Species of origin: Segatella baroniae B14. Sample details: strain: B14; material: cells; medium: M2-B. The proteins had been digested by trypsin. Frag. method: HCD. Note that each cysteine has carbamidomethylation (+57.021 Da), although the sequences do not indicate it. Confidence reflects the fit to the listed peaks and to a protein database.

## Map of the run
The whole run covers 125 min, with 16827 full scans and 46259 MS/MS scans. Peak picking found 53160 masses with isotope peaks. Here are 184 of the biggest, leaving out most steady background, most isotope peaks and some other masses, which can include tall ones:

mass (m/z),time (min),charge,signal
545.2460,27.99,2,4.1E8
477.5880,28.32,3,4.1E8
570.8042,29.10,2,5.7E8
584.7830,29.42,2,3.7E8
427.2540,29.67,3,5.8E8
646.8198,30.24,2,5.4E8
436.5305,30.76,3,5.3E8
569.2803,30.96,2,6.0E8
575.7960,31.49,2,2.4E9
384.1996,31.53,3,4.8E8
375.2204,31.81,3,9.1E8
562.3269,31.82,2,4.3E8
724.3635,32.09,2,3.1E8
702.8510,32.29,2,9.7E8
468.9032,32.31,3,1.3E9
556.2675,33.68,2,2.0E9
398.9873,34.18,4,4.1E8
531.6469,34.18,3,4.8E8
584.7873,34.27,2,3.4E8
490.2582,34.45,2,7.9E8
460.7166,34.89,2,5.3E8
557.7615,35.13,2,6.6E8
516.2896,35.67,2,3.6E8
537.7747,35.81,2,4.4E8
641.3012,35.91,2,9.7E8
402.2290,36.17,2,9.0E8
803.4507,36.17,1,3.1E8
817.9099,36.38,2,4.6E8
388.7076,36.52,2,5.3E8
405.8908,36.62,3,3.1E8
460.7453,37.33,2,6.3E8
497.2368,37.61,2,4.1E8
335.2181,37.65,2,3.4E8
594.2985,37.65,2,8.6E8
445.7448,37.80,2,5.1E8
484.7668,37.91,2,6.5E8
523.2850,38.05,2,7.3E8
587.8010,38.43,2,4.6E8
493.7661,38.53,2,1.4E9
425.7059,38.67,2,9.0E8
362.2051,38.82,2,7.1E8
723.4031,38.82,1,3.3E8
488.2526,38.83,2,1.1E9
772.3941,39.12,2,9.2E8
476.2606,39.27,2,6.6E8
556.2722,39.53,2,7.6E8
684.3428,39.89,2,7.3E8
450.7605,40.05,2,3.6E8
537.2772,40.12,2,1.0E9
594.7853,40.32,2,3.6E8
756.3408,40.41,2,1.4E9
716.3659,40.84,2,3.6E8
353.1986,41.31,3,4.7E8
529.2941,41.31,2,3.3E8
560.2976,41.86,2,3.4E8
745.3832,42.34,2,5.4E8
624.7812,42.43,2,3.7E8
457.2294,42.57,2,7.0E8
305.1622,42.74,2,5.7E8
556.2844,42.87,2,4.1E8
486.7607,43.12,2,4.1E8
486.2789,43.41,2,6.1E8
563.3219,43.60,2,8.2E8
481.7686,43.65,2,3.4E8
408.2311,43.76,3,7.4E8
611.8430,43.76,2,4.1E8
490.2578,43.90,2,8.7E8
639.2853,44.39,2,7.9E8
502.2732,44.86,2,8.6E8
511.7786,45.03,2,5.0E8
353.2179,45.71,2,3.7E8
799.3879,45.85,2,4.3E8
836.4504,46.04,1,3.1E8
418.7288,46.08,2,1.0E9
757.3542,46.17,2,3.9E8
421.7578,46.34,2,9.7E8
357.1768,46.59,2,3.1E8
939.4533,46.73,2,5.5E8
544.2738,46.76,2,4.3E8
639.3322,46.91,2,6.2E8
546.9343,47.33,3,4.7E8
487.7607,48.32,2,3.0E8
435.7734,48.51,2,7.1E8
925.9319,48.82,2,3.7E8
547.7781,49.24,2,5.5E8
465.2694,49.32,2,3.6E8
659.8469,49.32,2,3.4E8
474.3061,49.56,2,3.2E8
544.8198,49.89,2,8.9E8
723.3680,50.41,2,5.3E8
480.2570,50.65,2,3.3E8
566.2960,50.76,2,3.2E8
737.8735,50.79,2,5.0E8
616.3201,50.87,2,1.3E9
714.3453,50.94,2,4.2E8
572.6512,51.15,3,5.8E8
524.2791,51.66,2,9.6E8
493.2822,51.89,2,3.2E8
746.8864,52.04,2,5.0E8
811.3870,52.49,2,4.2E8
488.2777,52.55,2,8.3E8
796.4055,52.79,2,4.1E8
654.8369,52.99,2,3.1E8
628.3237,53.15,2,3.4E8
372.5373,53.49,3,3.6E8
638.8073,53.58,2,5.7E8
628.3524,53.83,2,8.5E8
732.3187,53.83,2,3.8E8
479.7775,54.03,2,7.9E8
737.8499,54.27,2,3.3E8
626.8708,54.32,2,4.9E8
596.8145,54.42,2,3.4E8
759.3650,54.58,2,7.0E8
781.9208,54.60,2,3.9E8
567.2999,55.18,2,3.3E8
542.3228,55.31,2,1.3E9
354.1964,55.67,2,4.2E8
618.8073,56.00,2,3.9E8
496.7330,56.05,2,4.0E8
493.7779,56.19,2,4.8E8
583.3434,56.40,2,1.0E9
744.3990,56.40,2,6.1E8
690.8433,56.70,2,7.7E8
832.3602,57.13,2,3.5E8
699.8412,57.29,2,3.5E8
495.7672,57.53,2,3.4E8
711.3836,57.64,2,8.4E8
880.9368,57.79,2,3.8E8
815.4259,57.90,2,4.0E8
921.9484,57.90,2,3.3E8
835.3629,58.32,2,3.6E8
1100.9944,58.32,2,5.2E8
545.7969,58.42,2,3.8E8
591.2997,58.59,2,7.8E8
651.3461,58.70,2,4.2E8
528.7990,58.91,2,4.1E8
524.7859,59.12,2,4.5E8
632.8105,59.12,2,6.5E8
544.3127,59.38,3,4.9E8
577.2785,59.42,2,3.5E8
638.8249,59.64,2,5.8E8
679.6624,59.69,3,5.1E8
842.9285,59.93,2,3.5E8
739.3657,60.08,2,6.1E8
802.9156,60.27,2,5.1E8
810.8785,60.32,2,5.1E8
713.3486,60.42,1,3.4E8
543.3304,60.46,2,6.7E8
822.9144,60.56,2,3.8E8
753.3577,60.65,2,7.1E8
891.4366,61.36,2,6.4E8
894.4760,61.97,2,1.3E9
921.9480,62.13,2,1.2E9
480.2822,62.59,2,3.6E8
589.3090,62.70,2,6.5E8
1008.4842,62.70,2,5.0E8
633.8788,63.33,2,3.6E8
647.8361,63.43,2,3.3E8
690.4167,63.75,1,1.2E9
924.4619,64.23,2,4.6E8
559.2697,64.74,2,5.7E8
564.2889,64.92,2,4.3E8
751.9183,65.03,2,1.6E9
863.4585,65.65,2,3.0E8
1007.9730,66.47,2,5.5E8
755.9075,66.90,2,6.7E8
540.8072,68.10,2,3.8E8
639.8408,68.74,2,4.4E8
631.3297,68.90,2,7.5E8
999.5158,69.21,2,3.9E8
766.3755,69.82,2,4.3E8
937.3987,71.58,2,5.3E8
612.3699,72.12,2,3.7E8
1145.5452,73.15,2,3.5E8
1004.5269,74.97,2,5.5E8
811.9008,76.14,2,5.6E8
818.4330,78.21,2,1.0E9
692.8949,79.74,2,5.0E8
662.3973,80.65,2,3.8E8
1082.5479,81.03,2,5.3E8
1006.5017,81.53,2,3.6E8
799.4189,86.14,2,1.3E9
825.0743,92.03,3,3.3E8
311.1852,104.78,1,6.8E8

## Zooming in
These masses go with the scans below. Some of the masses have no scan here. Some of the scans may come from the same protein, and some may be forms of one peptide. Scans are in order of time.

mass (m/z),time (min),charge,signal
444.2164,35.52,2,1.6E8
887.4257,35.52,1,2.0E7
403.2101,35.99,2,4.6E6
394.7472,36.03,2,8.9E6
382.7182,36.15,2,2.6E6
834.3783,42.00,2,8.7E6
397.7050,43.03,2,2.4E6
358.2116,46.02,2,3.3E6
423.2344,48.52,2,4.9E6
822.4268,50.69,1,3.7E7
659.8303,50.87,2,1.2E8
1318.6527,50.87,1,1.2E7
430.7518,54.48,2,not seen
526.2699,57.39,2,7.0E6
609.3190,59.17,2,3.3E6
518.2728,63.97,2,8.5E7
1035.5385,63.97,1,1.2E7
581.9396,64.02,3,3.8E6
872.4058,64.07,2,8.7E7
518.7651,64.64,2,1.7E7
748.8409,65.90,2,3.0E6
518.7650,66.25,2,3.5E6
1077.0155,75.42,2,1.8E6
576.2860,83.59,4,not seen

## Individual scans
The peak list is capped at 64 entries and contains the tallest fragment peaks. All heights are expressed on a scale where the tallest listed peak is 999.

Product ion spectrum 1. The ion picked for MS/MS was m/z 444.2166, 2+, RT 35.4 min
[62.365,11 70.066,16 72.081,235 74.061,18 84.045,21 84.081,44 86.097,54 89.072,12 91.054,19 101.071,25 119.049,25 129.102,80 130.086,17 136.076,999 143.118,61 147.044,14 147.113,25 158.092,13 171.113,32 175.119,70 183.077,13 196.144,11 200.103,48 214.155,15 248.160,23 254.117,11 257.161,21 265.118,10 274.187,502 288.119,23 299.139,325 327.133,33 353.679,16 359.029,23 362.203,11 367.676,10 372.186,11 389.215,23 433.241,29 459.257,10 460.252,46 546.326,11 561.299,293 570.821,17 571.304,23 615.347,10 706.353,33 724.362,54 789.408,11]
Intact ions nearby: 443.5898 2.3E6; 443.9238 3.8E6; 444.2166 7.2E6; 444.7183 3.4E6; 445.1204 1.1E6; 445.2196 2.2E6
Ranking:
1) YYTADVR	99%
Annotated peaks: 136.076 = imm(Y), 274.187 = y2, 299.139 = a2, 561.299 = y5, 72.081 = imm(V), 175.119 = y1, 724.362 = y6, 460.252 = y4, 327.133 = b2, 706.353 = y6-18, 389.215 = y3, 288.119 = internal TAD, 257.161 = y2-17, 74.061 = imm(T), 353.679 = y6-18^2, 158.092 = y1-17, 372.186 = y3-17, 265.118 = internal YT

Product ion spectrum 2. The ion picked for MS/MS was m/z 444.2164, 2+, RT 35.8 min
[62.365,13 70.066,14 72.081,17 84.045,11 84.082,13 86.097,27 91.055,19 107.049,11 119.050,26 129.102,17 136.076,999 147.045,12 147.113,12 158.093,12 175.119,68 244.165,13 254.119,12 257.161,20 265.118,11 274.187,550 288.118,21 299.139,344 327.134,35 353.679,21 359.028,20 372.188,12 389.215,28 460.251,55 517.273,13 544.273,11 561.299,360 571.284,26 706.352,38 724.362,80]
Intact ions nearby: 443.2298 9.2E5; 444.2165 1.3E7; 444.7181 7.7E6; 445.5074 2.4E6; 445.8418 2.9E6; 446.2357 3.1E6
The same precursor as scan 1 and at about the same time. The peaks in common include scan 1's b2, y1, y2, y3, y4, y5 and y6.
Ranking:
1) YYTADVR	99%
Annotated peaks: 136.076 = imm(Y), 274.187 = y2, 561.299 = y5, 299.139 = a2, 724.362 = y6, 175.119 = y1, 460.251 = y4, 706.352 = y6-18, 327.134 = b2, 389.215 = y3, 288.118 = internal TAD, 353.679 = y6-18^2, 257.161 = y2-17, 72.081 = imm(V), 158.093 = y1-17, 372.188 = y3-17, 544.273 = y5-17, 265.118 = internal YT

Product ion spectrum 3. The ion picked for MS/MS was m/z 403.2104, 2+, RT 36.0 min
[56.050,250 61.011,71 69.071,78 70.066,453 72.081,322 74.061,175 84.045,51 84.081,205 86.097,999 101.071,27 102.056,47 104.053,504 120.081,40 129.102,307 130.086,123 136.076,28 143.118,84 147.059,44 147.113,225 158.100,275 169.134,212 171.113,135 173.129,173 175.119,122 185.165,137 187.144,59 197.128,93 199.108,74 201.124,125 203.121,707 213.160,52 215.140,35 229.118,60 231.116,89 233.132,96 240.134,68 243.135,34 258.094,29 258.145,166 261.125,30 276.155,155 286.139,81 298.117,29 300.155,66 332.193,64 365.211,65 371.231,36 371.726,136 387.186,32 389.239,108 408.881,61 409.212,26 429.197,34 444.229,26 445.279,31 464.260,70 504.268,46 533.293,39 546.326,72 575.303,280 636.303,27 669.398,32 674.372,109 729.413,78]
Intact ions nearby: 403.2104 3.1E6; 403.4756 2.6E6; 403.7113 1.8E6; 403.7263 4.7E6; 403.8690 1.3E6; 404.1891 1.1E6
Ranking:
1) MVADIEK	99%
Annotated peaks: 86.097 = imm(L/I), 203.121 = a2, 104.053 = imm(M), 72.081 = imm(V), 129.102 = y1-18, 575.303 = y5, 147.113 = y1, 84.081 = imm(K-17), 258.145 = y2-18, 276.155 = y2, 171.113 = internal VA, 201.124 = internal DI-28, 130.086 = y1-17, 674.372 = y6, 389.239 = y3, 231.116 = b2, 143.118 = internal VA-28, 286.139 = internal VAD, 300.155 = internal ADI, 229.118 = internal DI, 84.045 = imm(E-18), 102.056 = imm(E), 504.268 = y4, 371.231 = y3-18, 215.140 = internal IE-28, 243.135 = internal IE, 429.197 = internal ADIE

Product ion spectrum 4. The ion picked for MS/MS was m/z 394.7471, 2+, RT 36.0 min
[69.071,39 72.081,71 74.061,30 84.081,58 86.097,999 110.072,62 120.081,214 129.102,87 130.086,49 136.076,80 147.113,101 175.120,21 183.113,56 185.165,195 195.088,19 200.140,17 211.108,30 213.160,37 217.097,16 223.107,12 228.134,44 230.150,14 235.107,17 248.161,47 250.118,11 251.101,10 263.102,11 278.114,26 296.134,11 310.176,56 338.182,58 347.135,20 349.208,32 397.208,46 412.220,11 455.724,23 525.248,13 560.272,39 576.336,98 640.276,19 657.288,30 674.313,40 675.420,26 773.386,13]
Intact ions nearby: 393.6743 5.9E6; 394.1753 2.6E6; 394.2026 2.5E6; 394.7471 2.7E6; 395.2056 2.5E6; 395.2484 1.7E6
Ranking:
1) IVGGLTTK	95%
Annotated peaks: 86.097 = imm(L/I), 185.165 = a2, 147.113 = y1, 576.336 = y6, 129.102 = y1-18, 72.081 = imm(V), 84.081 = imm(K-17), 130.086 = y1-17, 248.161 = y2, 228.134 = internal GGL, 213.160 = b2, 349.208 = y3, 74.061 = imm(T), 230.150 = y2-18

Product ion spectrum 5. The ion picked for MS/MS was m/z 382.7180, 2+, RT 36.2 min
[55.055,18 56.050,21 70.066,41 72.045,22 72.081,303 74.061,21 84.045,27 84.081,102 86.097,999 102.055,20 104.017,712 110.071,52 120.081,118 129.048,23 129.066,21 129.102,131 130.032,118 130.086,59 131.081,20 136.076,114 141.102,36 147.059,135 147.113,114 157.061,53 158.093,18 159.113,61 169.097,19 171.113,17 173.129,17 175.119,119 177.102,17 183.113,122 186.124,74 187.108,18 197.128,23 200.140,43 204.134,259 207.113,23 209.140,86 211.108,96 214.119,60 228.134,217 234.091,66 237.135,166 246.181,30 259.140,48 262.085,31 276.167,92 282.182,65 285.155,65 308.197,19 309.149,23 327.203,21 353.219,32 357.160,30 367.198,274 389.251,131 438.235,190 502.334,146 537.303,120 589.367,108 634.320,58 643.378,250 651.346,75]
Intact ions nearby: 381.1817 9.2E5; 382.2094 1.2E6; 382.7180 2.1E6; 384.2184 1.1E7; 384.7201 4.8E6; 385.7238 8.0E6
Ranking:
1) LNVAYGK	99%
Annotated peaks: 86.097 = imm(L/I), 72.081 = imm(V), 367.198 = y3, 204.134 = y2, 228.134 = b2, 438.235 = y4, 129.102 = y1-18, 537.303 = y5, 147.113 = y1, 136.076 = imm(Y), 84.081 = imm(K-17), 211.108 = b2-17, 651.346 = y6, 186.124 = y2-18, 285.155 = internal NVA, 214.119 = internal NV, 130.086 = y1-17, 634.320 = y6-17, 200.140 = a2, 327.203 = b3, 187.108 = y2-17, 171.113 = internal VA

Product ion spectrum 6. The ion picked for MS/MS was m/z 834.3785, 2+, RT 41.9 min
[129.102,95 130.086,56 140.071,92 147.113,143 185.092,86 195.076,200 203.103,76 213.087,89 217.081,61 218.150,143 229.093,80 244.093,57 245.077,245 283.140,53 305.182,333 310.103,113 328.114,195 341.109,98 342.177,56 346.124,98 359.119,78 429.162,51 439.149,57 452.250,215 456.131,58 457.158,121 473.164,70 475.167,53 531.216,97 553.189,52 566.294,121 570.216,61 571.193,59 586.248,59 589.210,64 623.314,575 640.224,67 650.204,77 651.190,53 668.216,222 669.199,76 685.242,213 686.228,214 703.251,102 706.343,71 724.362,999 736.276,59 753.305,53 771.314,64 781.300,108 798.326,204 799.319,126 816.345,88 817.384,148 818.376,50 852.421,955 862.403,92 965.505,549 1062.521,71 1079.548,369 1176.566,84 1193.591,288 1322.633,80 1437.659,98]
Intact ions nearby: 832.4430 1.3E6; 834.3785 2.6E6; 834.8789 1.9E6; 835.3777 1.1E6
Ranking:
1) ETDENNIQTGNFSAK	99%
Annotated peaks: 724.362 = y7, 852.421 = y8, 623.314 = y6, 965.505 = y9, 1079.548 = y10, 305.182 = y3, 1193.591 = y11, 245.077 = internal DE, 452.250 = y4, 686.228 = b6-17, 685.242 = b6-18, 798.326 = b7-18, 328.114 = b3-18, 218.150 = y2, 147.113 = y1, 566.294 = y5, 457.158 = b4-18, 703.251 = b6, 1437.659 = y13, 346.124 = b3, 341.109 = internal DEN-18, 129.102 = y1-18, 213.087 = b2-18, 816.345 = b7, 1176.566 = y11-17, 1322.633 = y12, 229.093 = internal NN, 359.119 = internal DEN, 203.103 = a2, 1062.521 = y10-17, 473.164 = internal DENN, 589.210 = b5, 217.081 = internal TD, 571.193 = b5-18, 244.093 = internal EN, 130.086 = y1-17, 342.177 = internal NNI, 475.167 = b4

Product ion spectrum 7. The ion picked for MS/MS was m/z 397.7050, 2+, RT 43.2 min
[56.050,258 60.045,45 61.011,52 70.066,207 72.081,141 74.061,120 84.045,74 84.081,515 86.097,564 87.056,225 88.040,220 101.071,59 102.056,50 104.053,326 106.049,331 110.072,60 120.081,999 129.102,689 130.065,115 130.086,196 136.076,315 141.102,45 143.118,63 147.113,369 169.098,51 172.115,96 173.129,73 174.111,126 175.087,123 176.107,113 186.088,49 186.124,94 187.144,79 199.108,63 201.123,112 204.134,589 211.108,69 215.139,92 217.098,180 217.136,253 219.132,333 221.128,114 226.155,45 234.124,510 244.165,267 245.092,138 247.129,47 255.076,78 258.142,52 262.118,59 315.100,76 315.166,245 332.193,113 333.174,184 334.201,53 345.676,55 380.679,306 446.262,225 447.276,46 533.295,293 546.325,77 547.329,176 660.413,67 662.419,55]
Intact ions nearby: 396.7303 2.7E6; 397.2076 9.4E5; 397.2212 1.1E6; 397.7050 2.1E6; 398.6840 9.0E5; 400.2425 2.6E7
Ranking:
1) NFSLEGK	99%
Annotated peaks: 120.081 = imm(F), 129.102 = y1-18, 204.134 = y2, 86.097 = imm(L/I), 84.081 = imm(K-17), 234.124 = a2, 147.113 = y1, 533.295 = y5, 315.166 = y3-18, 87.056 = a1, 446.262 = y4, 130.086 = y1-17, 333.174 = y3, 245.092 = b2-17, 186.124 = y2-18, 84.045 = imm(E-18), 262.118 = b2, 258.142 = y5-18^2, 102.056 = imm(E), 60.045 = imm(S)

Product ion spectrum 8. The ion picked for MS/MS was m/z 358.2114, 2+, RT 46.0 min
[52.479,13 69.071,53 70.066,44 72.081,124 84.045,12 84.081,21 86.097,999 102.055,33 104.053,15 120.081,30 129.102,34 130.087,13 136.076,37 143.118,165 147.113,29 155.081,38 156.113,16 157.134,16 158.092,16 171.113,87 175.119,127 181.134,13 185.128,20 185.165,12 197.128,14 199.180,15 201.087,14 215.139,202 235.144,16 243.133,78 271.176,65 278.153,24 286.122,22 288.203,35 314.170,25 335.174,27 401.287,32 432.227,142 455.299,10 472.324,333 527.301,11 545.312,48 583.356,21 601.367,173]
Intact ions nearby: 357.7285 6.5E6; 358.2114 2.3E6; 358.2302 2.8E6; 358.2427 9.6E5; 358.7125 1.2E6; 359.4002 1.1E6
Ranking:
1) AVIPGMK	99%
Annotated peaks: 86.097 = imm(L/I), 143.118 = a2, 432.227 = y4, 72.081 = imm(V), 171.113 = b2, 545.312 = y5, 70.066 = imm(P), 155.081 = internal PG, 129.102 = y1-18, 147.113 = y1, 335.174 = y3, 278.153 = y2, 286.122 = internal PGM, 84.081 = imm(K-17), 104.053 = imm(M), 130.087 = y1-17

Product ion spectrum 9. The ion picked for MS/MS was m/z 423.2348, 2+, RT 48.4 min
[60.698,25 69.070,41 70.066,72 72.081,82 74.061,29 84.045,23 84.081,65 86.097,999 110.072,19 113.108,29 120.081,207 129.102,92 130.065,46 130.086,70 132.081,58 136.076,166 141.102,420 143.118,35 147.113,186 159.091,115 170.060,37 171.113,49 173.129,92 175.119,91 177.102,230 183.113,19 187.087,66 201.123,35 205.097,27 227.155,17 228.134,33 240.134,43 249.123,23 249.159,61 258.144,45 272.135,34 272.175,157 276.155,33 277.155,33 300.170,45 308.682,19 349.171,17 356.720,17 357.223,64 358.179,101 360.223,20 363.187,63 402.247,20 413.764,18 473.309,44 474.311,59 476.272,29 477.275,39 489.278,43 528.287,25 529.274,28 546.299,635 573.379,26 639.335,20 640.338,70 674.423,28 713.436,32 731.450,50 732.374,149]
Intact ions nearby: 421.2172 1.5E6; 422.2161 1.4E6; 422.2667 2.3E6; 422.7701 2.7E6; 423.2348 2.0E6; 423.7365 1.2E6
Ranking:
1) IWGSLNR	98%
Annotated peaks: 86.097 = imm(L/I), 546.299 = y5, 272.175 = a2, 732.374 = y6, 159.091 = imm(W), 358.179 = y6-17^2, 173.129 = internal SL-28, 175.119 = y1, 300.170 = b2, 258.144 = internal GSL, 489.278 = y4, 240.134 = internal GSL-18, 201.123 = internal SL, 272.135 = y2-17, 228.134 = internal LN, 529.274 = y5-17, 528.287 = y5-18, 402.247 = y3, 183.113 = internal SL-18

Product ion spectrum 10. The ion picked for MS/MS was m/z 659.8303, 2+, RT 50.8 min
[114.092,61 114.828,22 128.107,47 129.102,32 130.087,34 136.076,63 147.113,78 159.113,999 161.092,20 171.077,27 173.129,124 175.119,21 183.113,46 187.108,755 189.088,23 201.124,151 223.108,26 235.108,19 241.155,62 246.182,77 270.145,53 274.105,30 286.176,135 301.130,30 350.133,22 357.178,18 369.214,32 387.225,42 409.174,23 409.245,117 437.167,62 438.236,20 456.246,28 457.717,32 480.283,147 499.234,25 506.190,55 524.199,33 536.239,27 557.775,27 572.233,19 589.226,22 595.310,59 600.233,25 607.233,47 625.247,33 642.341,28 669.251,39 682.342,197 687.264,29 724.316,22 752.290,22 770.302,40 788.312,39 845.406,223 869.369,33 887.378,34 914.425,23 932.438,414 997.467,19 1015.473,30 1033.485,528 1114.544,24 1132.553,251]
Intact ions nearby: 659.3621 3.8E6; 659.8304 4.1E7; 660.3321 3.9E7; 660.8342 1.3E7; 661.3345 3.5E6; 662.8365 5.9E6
Ranking:
1) SVVTSYSDAYVK	99%
Annotated peaks: 159.113 = a2, 187.108 = b2, 1033.485 = y9, 932.438 = y8, 1132.553 = y10, 845.406 = y7, 682.342 = y6, 201.124 = internal VT, 480.283 = y4, 286.176 = b3, 173.129 = internal VT-28, 409.245 = y3, 147.113 = y1, 246.182 = y2, 136.076 = imm(Y), 437.167 = internal YSDA, 595.310 = y5, 183.113 = internal VT-18, 387.225 = b4, 130.087 = y1-17, 129.102 = y1-18, 369.214 = b4-18, 457.717 = y8-18^2, 274.105 = internal SDA, 1015.473 = y9-18, 456.246 = b5-18, 557.775 = y10-18^2, 171.077 = internal TS-18, 1114.544 = y10-18, 914.425 = y8-18, 189.088 = internal TS, 350.133 = internal DAY, 161.092 = internal TS-28, 235.108 = internal AY

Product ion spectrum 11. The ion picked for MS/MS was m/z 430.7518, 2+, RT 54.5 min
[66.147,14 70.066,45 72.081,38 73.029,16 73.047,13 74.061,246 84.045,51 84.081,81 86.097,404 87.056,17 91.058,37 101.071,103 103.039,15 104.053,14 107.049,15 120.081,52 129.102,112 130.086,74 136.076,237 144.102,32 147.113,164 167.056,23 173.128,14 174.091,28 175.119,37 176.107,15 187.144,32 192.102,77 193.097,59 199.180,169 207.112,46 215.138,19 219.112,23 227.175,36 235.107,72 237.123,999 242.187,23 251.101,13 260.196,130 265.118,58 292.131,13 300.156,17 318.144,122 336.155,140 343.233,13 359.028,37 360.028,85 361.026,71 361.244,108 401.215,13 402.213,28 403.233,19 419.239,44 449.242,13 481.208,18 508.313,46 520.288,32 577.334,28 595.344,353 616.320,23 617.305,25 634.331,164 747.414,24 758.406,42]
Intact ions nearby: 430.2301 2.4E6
Ranking:
1) LLNTPFR	99%
Annotated peaks: 86.097 = imm(L/I), 74.061 = imm(T), 199.180 = a2, 634.331 = y5, 120.081 = imm(F), 70.066 = imm(P), 419.239 = y3, 175.119 = y1, 227.175 = b2, 520.288 = y4, 402.213 = y3-17, 617.305 = y5-17, 747.414 = y6, 616.320 = y5-18, 87.056 = imm(N)
Probably mixed in: TYSFTLK/2 at m/z 430.23, with 147.113 = y1, 260.196 = y2, 265.118 = b2, 361.244 = y3, 508.313 = y4, 595.344 = y5, 758.406 = y6

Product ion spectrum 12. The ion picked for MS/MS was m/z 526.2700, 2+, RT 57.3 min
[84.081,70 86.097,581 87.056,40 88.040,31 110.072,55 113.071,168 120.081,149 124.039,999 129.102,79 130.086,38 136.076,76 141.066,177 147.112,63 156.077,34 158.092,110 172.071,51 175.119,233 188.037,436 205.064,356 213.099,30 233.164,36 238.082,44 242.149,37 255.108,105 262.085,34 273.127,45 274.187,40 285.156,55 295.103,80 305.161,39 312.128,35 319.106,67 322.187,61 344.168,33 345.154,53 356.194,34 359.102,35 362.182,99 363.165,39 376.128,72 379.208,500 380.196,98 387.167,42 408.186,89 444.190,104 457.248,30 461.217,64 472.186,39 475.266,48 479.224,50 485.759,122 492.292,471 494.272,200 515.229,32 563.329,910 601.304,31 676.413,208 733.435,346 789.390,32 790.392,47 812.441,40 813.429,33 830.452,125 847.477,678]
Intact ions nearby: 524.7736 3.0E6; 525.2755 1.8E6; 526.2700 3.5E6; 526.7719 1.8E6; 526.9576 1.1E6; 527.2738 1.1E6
Ranking:
1) GM[+15.9949]NGLALGFR	99%
Annotated peaks: 563.329 = y5, 847.477 = y8, 86.097 = imm(L/I), 379.208 = y3, 492.292 = y4, 205.064 = b2, 733.435 = y7, 175.119 = y1, 676.413 = y6, 494.272 = p-64^2, 141.066 = b2-64, 120.081 = imm(F), 830.452 = y8-17, 158.092 = y1-17, 255.108 = b3-64, 362.182 = y3-17, 376.128 = b4, 319.106 = b3, 322.187 = y2, 285.156 = internal NGL, 172.071 = internal NG, 475.266 = y4-17, 87.056 = imm(N), 472.186 = b5-17, 305.161 = y2-17, 242.149 = internal GLA, 359.102 = b4-17, 312.128 = b4-64, 262.085 = internal M[+15.9949]N, 356.194 = internal NGLA, 813.429 = b9-64

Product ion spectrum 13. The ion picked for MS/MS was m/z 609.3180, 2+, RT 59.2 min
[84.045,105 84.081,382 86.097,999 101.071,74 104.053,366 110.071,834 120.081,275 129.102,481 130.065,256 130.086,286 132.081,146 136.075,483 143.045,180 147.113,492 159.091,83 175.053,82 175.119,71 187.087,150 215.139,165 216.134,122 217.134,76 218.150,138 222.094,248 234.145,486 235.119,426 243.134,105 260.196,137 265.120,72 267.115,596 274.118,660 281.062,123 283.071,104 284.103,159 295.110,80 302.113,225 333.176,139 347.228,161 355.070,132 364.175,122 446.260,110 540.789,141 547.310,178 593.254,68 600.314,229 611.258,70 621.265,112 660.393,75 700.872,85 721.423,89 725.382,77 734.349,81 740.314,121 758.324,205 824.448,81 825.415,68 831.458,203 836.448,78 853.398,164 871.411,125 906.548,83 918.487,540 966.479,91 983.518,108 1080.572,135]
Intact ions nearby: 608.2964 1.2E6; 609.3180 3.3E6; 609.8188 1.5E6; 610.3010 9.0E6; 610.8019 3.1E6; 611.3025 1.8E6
Ranking:
1) HPFDNFIISK	99%
Annotated peaks: 86.097 = imm(L/I), 110.071 = imm(H), 147.113 = y1, 234.145 = y2, 129.102 = y1-18, 235.119 = b2, 84.081 = imm(K-17), 130.086 = y1-17, 120.081 = imm(F), 600.314 = p-18^2, 758.324 = b6, 853.398 = b7-18, 347.228 = y3, 540.789 = y9^2, 1080.572 = y9, 871.411 = b7, 364.175 = b3-18, 216.134 = y2-18, 740.314 = b6-18, 621.265 = internal PFDNF, 983.518 = y8, 966.479 = b8-18, 721.423 = y6, 734.349 = internal PFDNFI, 836.448 = y7, 611.258 = b5
Probably mixed in: DWSGNLTLDAK/2 at m/z 610.30, with 218.150 = y2, 302.113 = b2, 333.176 = y3, 446.260 = y4, 547.310 = y5, 660.393 = y6, 831.458 = y8, 918.487 = y9

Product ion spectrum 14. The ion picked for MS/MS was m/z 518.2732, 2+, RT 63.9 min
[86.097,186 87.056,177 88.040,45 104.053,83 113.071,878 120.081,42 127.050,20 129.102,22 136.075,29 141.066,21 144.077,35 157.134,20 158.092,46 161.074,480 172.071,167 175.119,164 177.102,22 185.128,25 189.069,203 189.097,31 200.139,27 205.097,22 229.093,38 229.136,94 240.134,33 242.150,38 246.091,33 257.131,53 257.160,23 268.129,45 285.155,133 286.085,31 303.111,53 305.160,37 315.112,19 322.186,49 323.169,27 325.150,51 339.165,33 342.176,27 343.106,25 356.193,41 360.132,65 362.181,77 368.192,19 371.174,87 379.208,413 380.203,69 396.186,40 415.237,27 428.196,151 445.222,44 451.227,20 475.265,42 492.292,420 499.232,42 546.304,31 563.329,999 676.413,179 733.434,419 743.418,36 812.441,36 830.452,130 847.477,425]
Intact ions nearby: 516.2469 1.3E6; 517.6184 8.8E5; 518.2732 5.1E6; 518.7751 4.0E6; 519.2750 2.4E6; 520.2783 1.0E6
Compared with scan 12, this peptide measures about 15.99 Da lighter. The peaks in common include that scan's y1, y2, y3, y4, y5, y6, y7 and y8. Shifted by that mass: that scan's b2 to 189.069, b3 to 303.111, b4 to 360.132.
Ranking:
1) GMNGLALGFR	99%
Annotated peaks: 563.329 = y5, 161.074 = a2, 847.477 = y8, 492.292 = y4, 733.434 = y7, 379.208 = y3, 189.069 = b2, 86.097 = imm(L/I), 676.413 = y6, 87.056 = imm(N), 172.071 = internal NG, 175.119 = y1, 285.155 = internal NGL, 830.452 = y8-17, 104.053 = imm(M), 362.181 = y3-17, 360.132 = b4, 303.111 = b3, 322.186 = y2, 158.092 = y1-17, 120.081 = imm(F), 475.265 = y4-17, 356.193 = internal NGLA, 242.150 = internal GLA, 305.160 = y2-17, 144.077 = internal NG-28, 246.091 = internal MN, 546.304 = y5-17, 286.085 = b3-17, 343.106 = b4-17, 185.128 = internal LA, 177.102 = internal GF-28, 205.097 = internal GF, 157.134 = internal LA-28

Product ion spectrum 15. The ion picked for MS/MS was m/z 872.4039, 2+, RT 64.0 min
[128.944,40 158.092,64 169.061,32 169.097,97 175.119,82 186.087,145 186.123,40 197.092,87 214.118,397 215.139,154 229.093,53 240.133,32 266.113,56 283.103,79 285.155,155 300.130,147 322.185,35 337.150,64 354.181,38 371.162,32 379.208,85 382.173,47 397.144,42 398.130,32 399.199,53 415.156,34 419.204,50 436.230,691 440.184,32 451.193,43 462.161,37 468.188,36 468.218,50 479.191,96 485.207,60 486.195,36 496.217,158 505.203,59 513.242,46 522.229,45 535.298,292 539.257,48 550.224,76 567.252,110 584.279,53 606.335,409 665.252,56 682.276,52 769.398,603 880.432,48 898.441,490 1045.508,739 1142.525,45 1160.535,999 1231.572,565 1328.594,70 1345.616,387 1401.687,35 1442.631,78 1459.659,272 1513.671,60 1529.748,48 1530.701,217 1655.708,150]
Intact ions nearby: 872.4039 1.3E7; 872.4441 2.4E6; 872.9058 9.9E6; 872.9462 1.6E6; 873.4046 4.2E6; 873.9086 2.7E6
Ranking:
1) VNANNADFEYAVGGFR	99%
Annotated peaks: 1160.535 = y10, 1045.508 = y9, 436.230 = y4, 769.398 = y7, 1231.572 = y11, 898.441 = y8, 606.335 = y6, 214.118 = b2, 1345.616 = y12, 535.298 = y5, 1459.659 = y13, 1530.701 = y14, 496.217 = b5-17, 285.155 = b3, 300.130 = internal NAN, 186.087 = internal NA, 567.252 = b6-17, 197.092 = b2-17, 379.208 = y3, 175.119 = y1, 1442.631 = y13-17, 1328.594 = y12-17, 158.092 = y1-17, 1513.671 = y14-17, 229.093 = internal NN, 399.199 = b4, 584.279 = b6, 682.276 = b7-17, 419.204 = y4-17, 880.432 = y8-18, 382.173 = b4-17, 513.242 = b5, 1142.525 = y10-18, 186.123 = a2, 322.185 = y2, 415.156 = internal NNAD, 440.184 = internal FEY

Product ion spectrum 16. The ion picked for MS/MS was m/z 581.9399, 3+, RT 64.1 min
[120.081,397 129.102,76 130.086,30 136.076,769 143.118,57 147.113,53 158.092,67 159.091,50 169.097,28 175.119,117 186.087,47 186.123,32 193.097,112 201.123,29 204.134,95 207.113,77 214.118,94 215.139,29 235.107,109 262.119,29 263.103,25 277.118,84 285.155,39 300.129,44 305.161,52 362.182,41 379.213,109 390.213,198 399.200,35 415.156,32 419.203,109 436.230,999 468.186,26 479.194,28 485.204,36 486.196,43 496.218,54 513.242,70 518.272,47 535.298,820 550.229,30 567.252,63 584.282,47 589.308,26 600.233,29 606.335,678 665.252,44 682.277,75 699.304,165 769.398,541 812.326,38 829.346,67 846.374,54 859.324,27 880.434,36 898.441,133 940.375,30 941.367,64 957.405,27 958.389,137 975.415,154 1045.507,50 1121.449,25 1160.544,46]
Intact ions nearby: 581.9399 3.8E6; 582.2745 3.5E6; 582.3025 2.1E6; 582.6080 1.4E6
Same neutral mass as scan 15, in a different charge state and at about the same time. Shared peaks include that scan's y3, y4, y5, y6, y7, y8, y9 and y10.
Ranking:
1) VNANNADFEYAVGGFR	99%
Annotated peaks: 436.230 = y4, 535.298 = y5, 136.076 = imm(Y), 606.335 = y6, 769.398 = y7, 120.081 = imm(F), 699.304 = b7, 975.415 = b9, 958.389 = b9-17, 898.441 = y8, 175.119 = y1, 235.107 = internal YA, 419.203 = y4-17, 379.213 = y3, 214.118 = b2, 277.118 = internal FE, 207.113 = internal YA-28, 682.277 = b7-17, 513.242 = b5, 829.346 = b8-17, 158.092 = y1-17, 567.252 = b6-17, 846.374 = b8, 496.218 = b5-17, 305.161 = y2-17, 1045.507 = y9, 186.087 = internal NA, 518.272 = y5-17, 584.282 = b6, 1160.544 = y10, 300.129 = internal NAN, 362.182 = y3-17, 285.155 = b3, 880.434 = y8-18, 399.200 = b4, 415.156 = internal NNAD, 186.123 = a2, 262.119 = internal GGF, 957.405 = b9-18, 589.308 = y6-17, 1121.449 = b10-17, 263.103 = internal DF

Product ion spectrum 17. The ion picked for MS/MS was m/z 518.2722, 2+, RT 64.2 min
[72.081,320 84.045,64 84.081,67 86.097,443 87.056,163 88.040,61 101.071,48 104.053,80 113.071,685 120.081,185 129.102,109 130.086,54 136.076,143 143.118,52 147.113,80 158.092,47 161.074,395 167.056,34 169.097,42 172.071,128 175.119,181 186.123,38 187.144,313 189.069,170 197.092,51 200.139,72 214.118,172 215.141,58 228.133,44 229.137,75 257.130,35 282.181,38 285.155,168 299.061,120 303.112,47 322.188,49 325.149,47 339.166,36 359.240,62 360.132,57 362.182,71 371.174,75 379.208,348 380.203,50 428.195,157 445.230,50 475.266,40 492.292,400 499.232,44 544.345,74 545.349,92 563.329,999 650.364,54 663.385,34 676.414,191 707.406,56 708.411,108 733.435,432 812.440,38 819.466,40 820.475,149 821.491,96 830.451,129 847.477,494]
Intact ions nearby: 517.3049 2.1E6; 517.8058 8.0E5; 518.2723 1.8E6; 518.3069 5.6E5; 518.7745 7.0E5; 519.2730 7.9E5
The same precursor as scan 14 and at about the same time. Shared peaks include scan 14's y1, y2, y3, y4, y5, y6, y7 and y8.
Ranking:
1) GMNGLALGFR	99%
Annotated peaks: 563.329 = y5, 847.477 = y8, 86.097 = imm(L/I), 733.435 = y7, 492.292 = y4, 161.074 = a2, 379.208 = y3, 676.414 = y6, 120.081 = imm(F), 175.119 = y1, 189.069 = b2, 285.155 = internal NGL, 87.056 = imm(N), 830.451 = y8-17, 172.071 = internal NG, 104.053 = imm(M), 362.182 = y3-17, 360.132 = b4, 322.188 = y2, 303.112 = b3, 158.092 = y1-17, 475.266 = y4-17

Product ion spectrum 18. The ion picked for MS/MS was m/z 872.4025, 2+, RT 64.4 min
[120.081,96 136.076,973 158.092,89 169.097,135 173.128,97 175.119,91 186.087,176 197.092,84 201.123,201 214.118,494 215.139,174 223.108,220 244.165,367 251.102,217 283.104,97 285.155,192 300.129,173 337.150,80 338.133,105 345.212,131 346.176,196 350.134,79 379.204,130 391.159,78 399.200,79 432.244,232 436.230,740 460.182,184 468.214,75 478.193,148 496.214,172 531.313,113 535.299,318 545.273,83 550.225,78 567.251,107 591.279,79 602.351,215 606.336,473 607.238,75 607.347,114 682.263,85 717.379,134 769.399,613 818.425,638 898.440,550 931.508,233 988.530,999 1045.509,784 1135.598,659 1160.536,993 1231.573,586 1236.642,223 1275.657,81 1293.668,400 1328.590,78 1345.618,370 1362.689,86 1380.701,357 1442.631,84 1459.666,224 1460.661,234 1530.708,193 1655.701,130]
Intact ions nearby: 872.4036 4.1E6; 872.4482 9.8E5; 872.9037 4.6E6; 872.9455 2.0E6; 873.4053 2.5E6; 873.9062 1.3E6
Same precursor as scan 15 and at about the same time. The peaks in common include scan 15's y7, y8, y9, y10, y11, y12, y13 and y14.
Ranking:
1) VNANNADFEYAVGGFR	90%
Annotated peaks: 1160.536 = y10, 136.076 = imm(Y), 1045.509 = y9, 436.230 = y4, 769.399 = y7, 1231.573 = y11, 898.440 = y8, 214.118 = b2, 606.336 = y6, 1345.618 = y12, 535.299 = y5, 1460.661 = y13 13C, 1459.666 = y13, 1530.708 = y14, 285.155 = b3, 186.087 = internal NA, 300.129 = internal NAN, 496.214 = b5-17, 379.204 = y3, 567.251 = b6-17, 120.081 = imm(F), 175.119 = y1, 158.092 = y1-17, 197.092 = b2-17, 1442.631 = y13-17, 399.200 = b4, 1328.590 = y12-17
Probably mixed in: ISYSGTFGITDAVSTPK/2 at m/z 872.44, with 201.123 = b2, 244.165 = y2, 345.212 = y3, 432.244 = y4, 531.313 = y5, 602.351 = y6, 717.379 = y7, 818.425 = y8, 931.508 = y9, 988.530 = y10, 1135.598 = y11, 1236.642 = y12, 1293.668 = y13, 1380.701 = y14

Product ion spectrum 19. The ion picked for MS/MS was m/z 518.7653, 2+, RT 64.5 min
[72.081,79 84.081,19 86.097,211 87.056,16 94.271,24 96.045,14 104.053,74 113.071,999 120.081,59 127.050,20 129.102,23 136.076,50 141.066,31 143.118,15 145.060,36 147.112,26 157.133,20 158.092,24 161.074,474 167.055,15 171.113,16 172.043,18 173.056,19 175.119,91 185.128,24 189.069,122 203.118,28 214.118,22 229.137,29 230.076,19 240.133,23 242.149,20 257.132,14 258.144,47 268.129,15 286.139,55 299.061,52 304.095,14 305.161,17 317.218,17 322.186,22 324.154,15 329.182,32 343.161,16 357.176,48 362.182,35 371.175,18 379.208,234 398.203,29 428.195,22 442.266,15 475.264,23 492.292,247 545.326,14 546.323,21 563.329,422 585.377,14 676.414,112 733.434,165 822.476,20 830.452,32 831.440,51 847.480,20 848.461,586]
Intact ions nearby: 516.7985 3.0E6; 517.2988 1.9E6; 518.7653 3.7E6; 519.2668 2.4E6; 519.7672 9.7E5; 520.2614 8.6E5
Relative to scan 14, the neutral mass is about 0.98 Da heavier. Shared peaks include that scan's b2, y1, y2, y3, y4, y5, y6 and y7. Shifted by that mass: scan 14's b3 to 304.095, y8 to 848.461.
Ranking:
1) GMN[+0.9840]GLALGFR	99%
Annotated peaks: 848.461 = y8, 161.074 = a2, 563.329 = y5, 492.292 = y4, 379.208 = y3, 86.097 = imm(L/I), 733.434 = y7, 189.069 = b2, 676.414 = y6, 175.119 = y1, 104.053 = imm(M), 120.081 = imm(F), 286.139 = internal N[+0.9840]GL, 831.440 = y8-17, 357.176 = internal N[+0.9840]GLA, 145.060 = internal N[+0.9840]G-28, 362.182 = y3-17, 185.128 = internal LA, 158.092 = y1-17, 475.264 = y4-17, 322.186 = y2, 242.149 = internal GLA, 157.133 = internal LA-28, 173.056 = internal N[+0.9840]G, 305.161 = y2-17, 171.113 = internal GL, 143.118 = internal GL-28, 304.095 = b3

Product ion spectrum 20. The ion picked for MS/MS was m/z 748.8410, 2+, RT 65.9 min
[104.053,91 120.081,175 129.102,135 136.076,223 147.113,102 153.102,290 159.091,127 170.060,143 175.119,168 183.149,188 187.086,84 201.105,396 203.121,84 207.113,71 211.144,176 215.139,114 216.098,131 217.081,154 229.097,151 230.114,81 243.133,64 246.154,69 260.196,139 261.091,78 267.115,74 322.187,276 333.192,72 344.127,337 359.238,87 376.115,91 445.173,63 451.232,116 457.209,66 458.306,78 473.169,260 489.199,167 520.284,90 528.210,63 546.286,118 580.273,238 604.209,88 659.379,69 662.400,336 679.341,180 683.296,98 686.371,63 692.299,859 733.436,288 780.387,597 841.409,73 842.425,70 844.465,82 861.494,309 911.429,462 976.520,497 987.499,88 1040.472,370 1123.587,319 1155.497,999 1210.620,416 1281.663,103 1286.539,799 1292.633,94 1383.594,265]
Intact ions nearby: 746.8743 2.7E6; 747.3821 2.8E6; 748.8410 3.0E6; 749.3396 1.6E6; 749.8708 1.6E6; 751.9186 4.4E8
Ranking:
1) IPMDEMTVEEFR	99%
Annotated peaks: 1155.497 = y9, 692.299 = y11^2, 1286.539 = y10, 780.387 = y6, 911.429 = y7, 1040.472 = y8, 344.127 = internal PMD, 322.187 = y2, 1383.594 = y11, 473.169 = internal PMDE, 580.273 = y4, 183.149 = a2, 679.341 = y5, 211.144 = b2, 120.081 = imm(F), 175.119 = y1, 451.232 = y3, 683.296 = y11-18^2, 104.053 = imm(M), 376.115 = internal MDE, 604.209 = internal PMDEM, 261.091 = internal EM, 457.209 = b4

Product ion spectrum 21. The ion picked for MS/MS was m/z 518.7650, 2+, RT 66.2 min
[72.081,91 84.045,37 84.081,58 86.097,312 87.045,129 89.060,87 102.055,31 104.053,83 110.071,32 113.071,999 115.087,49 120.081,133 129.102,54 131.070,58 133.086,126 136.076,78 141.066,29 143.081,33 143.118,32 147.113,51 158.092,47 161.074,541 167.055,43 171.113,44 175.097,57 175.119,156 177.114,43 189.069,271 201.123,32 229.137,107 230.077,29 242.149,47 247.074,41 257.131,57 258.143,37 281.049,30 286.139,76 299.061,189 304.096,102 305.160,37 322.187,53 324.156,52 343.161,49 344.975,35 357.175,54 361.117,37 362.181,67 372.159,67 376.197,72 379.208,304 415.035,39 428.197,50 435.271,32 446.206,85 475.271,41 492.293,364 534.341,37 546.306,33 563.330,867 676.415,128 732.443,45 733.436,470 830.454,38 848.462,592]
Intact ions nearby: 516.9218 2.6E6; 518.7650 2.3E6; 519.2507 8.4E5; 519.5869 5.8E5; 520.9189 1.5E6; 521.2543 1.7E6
The same precursor as scan 19, but 2 min later. The peaks in common include that scan's y1, y2, y3, y4, y5, y6, y7 and y8.
Ranking:
1) GMN[+0.9840]GLALGFR	99%
Annotated peaks: 563.330 = y5, 848.462 = y8, 161.074 = a2, 733.436 = y7, 492.293 = y4, 86.097 = imm(L/I), 379.208 = y3, 189.069 = b2, 175.119 = y1, 120.081 = imm(F), 676.415 = y6, 304.096 = b3, 104.053 = imm(M), 286.139 = internal N[+0.9840]GL, 362.181 = y3-17, 357.175 = internal N[+0.9840]GLA, 322.187 = y2, 158.092 = y1-17, 242.149 = internal GLA, 171.113 = internal GL, 475.271 = y4-17, 247.074 = internal MN[+0.9840], 305.160 = y2-17, 361.117 = b4, 546.306 = y5-17, 143.118 = internal GL-28

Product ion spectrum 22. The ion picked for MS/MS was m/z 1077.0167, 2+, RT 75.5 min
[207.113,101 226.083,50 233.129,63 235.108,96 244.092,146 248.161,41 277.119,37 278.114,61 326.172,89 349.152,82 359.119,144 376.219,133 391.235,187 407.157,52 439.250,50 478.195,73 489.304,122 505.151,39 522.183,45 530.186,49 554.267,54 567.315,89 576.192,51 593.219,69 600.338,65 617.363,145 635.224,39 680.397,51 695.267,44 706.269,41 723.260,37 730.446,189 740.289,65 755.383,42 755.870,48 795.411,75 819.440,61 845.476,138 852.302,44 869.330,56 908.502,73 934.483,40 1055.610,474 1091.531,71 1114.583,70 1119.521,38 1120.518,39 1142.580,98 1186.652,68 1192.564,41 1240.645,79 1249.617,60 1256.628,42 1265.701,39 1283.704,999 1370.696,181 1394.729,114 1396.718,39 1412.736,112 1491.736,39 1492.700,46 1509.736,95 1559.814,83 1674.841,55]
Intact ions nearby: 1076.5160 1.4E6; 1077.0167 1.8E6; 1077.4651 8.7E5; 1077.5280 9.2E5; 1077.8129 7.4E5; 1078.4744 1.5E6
Ranking:
1) AYNEDFEPMPIDIQIGATK picked at isotope +1	99%
Annotated peaks: 1283.704 = y12, 1055.610 = y10, 730.446 = y7, 244.092 = internal NE, 617.363 = y6, 359.119 = internal NED, 845.476 = y8, 376.219 = y4, 489.304 = y5, 1394.729 = y13-18, 1412.736 = y13, 207.113 = a2, 235.108 = b2, 567.315 = internal PIDIQ, 326.172 = internal PID, 1559.814 = y14, 349.152 = b3, 478.195 = b4, 593.219 = b5, 1186.652 = y11, 600.338 = y6-17, 740.289 = b6, 278.114 = internal YN, 869.330 = b7, 1674.841 = y15, 554.267 = internal PMPID, 407.157 = internal YNE, 576.192 = b5-17, 680.397 = internal PIDIQI, 226.083 = internal NE-18, 522.183 = internal YNED, 852.302 = b7-17, 248.161 = y2, 1265.701 = y12-18, 277.119 = internal FE, 723.260 = b6-17

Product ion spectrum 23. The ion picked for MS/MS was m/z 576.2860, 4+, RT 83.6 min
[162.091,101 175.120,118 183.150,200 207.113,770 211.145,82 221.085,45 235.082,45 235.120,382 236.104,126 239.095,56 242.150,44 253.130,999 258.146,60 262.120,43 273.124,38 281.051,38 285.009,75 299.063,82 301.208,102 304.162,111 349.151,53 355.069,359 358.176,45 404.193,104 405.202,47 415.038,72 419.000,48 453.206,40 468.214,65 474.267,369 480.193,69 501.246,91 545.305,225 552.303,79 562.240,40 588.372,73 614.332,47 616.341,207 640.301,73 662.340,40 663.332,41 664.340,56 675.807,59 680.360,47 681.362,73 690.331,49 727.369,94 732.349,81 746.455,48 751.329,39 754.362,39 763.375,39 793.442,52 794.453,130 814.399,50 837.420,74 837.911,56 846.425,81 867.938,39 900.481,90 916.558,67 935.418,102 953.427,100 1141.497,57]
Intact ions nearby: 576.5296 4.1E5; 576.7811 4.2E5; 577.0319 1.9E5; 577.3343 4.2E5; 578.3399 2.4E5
Ranking: no reliable match

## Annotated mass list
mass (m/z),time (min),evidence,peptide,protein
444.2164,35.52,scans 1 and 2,YYTADVR,Uncharacterized protein (D8DZW6)
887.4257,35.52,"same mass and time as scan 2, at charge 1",YYTADVR,Uncharacterized protein (D8DZW6)
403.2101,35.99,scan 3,MVADIEK,Gluconate 5-dehydrogenase (5-keto-D-gluconate 5-reductase) (D8DT30)
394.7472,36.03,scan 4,IVGGLTTK,Uncharacterized protein (D8DVM3)
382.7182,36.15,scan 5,LNVAYGK,Uncharacterized protein (D8DVM3)
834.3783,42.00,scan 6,ETDENNIQTGNFSAK,Uncharacterized protein (D8DVM3)
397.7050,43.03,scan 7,NFSLEGK,Gluconate 5-dehydrogenase (5-keto-D-gluconate 5-reductase) (D8DT30)
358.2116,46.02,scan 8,AVIPGMK,Gluconate 5-dehydrogenase (5-keto-D-gluconate 5-reductase) (D8DT30)
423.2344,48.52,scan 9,IWGSLNR,Uncharacterized protein (D8DZW6)
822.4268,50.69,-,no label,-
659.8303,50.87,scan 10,SVVTSYSDAYVK,Uncharacterized protein (D8DZW6)
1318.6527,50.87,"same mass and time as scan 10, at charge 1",SVVTSYSDAYVK,Uncharacterized protein (D8DZW6)
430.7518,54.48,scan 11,LLNTPFR,Uncharacterized protein (D8DVM3)
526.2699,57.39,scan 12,GM[+15.9949]NGLALGFR,Uncharacterized protein (D8DZW6)
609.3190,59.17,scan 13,HPFDNFIISK,Gluconate 5-dehydrogenase (5-keto-D-gluconate 5-reductase) (D8DT30)
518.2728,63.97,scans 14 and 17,GMNGLALGFR,Uncharacterized protein (D8DZW6)
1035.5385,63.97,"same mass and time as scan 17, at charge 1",GMNGLALGFR,Uncharacterized protein (D8DZW6)
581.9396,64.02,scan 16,VNANNADFEYAVGGFR,Uncharacterized protein (D8DZW6)
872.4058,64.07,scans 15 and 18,VNANNADFEYAVGGFR,Uncharacterized protein (D8DZW6)
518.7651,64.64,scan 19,GMN[+0.9840]GLALGFR,Uncharacterized protein (D8DZW6)
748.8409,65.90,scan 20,IPMDEMTVEEFR,Gluconate 5-dehydrogenase (5-keto-D-gluconate 5-reductase) (D8DT30)
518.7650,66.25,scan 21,GMN[+0.9840]GLALGFR,Uncharacterized protein (D8DZW6)
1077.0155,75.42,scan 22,AYNEDFEPMPIDIQIGATK picked at isotope +1,Uncharacterized protein (D8DVM3)
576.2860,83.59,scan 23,no label,-

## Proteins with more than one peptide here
- Scans 1, 2, 9, 10, 12, 14, 15, 16, 17, 18, 19 and 21: 5 peptides of Uncharacterized protein (PBR_0173, D8DZW6, Segatella baroniae). These scans cover residues 45-54, 95-110, 185-203 and 208-214 of its 436 residues.
- Scans 3, 7, 8, 13 and 20: 5 peptides of Gluconate 5-dehydrogenase (5-keto-D-gluconate 5-reductase) (PBR_2892, D8DT30, Segatella baroniae). These scans cover residues 7-13, 79-85, 103-114, 130-136 and 212-221 of its 268 residues.
- Scans 4, 5, 6, 11 and 22: 5 peptides of Uncharacterized protein (PBR_1630, D8DVM3, Segatella baroniae). These scans cover residues 112-126, 142-149, 193-211, 213-219 and 292-298 of its 314 residues.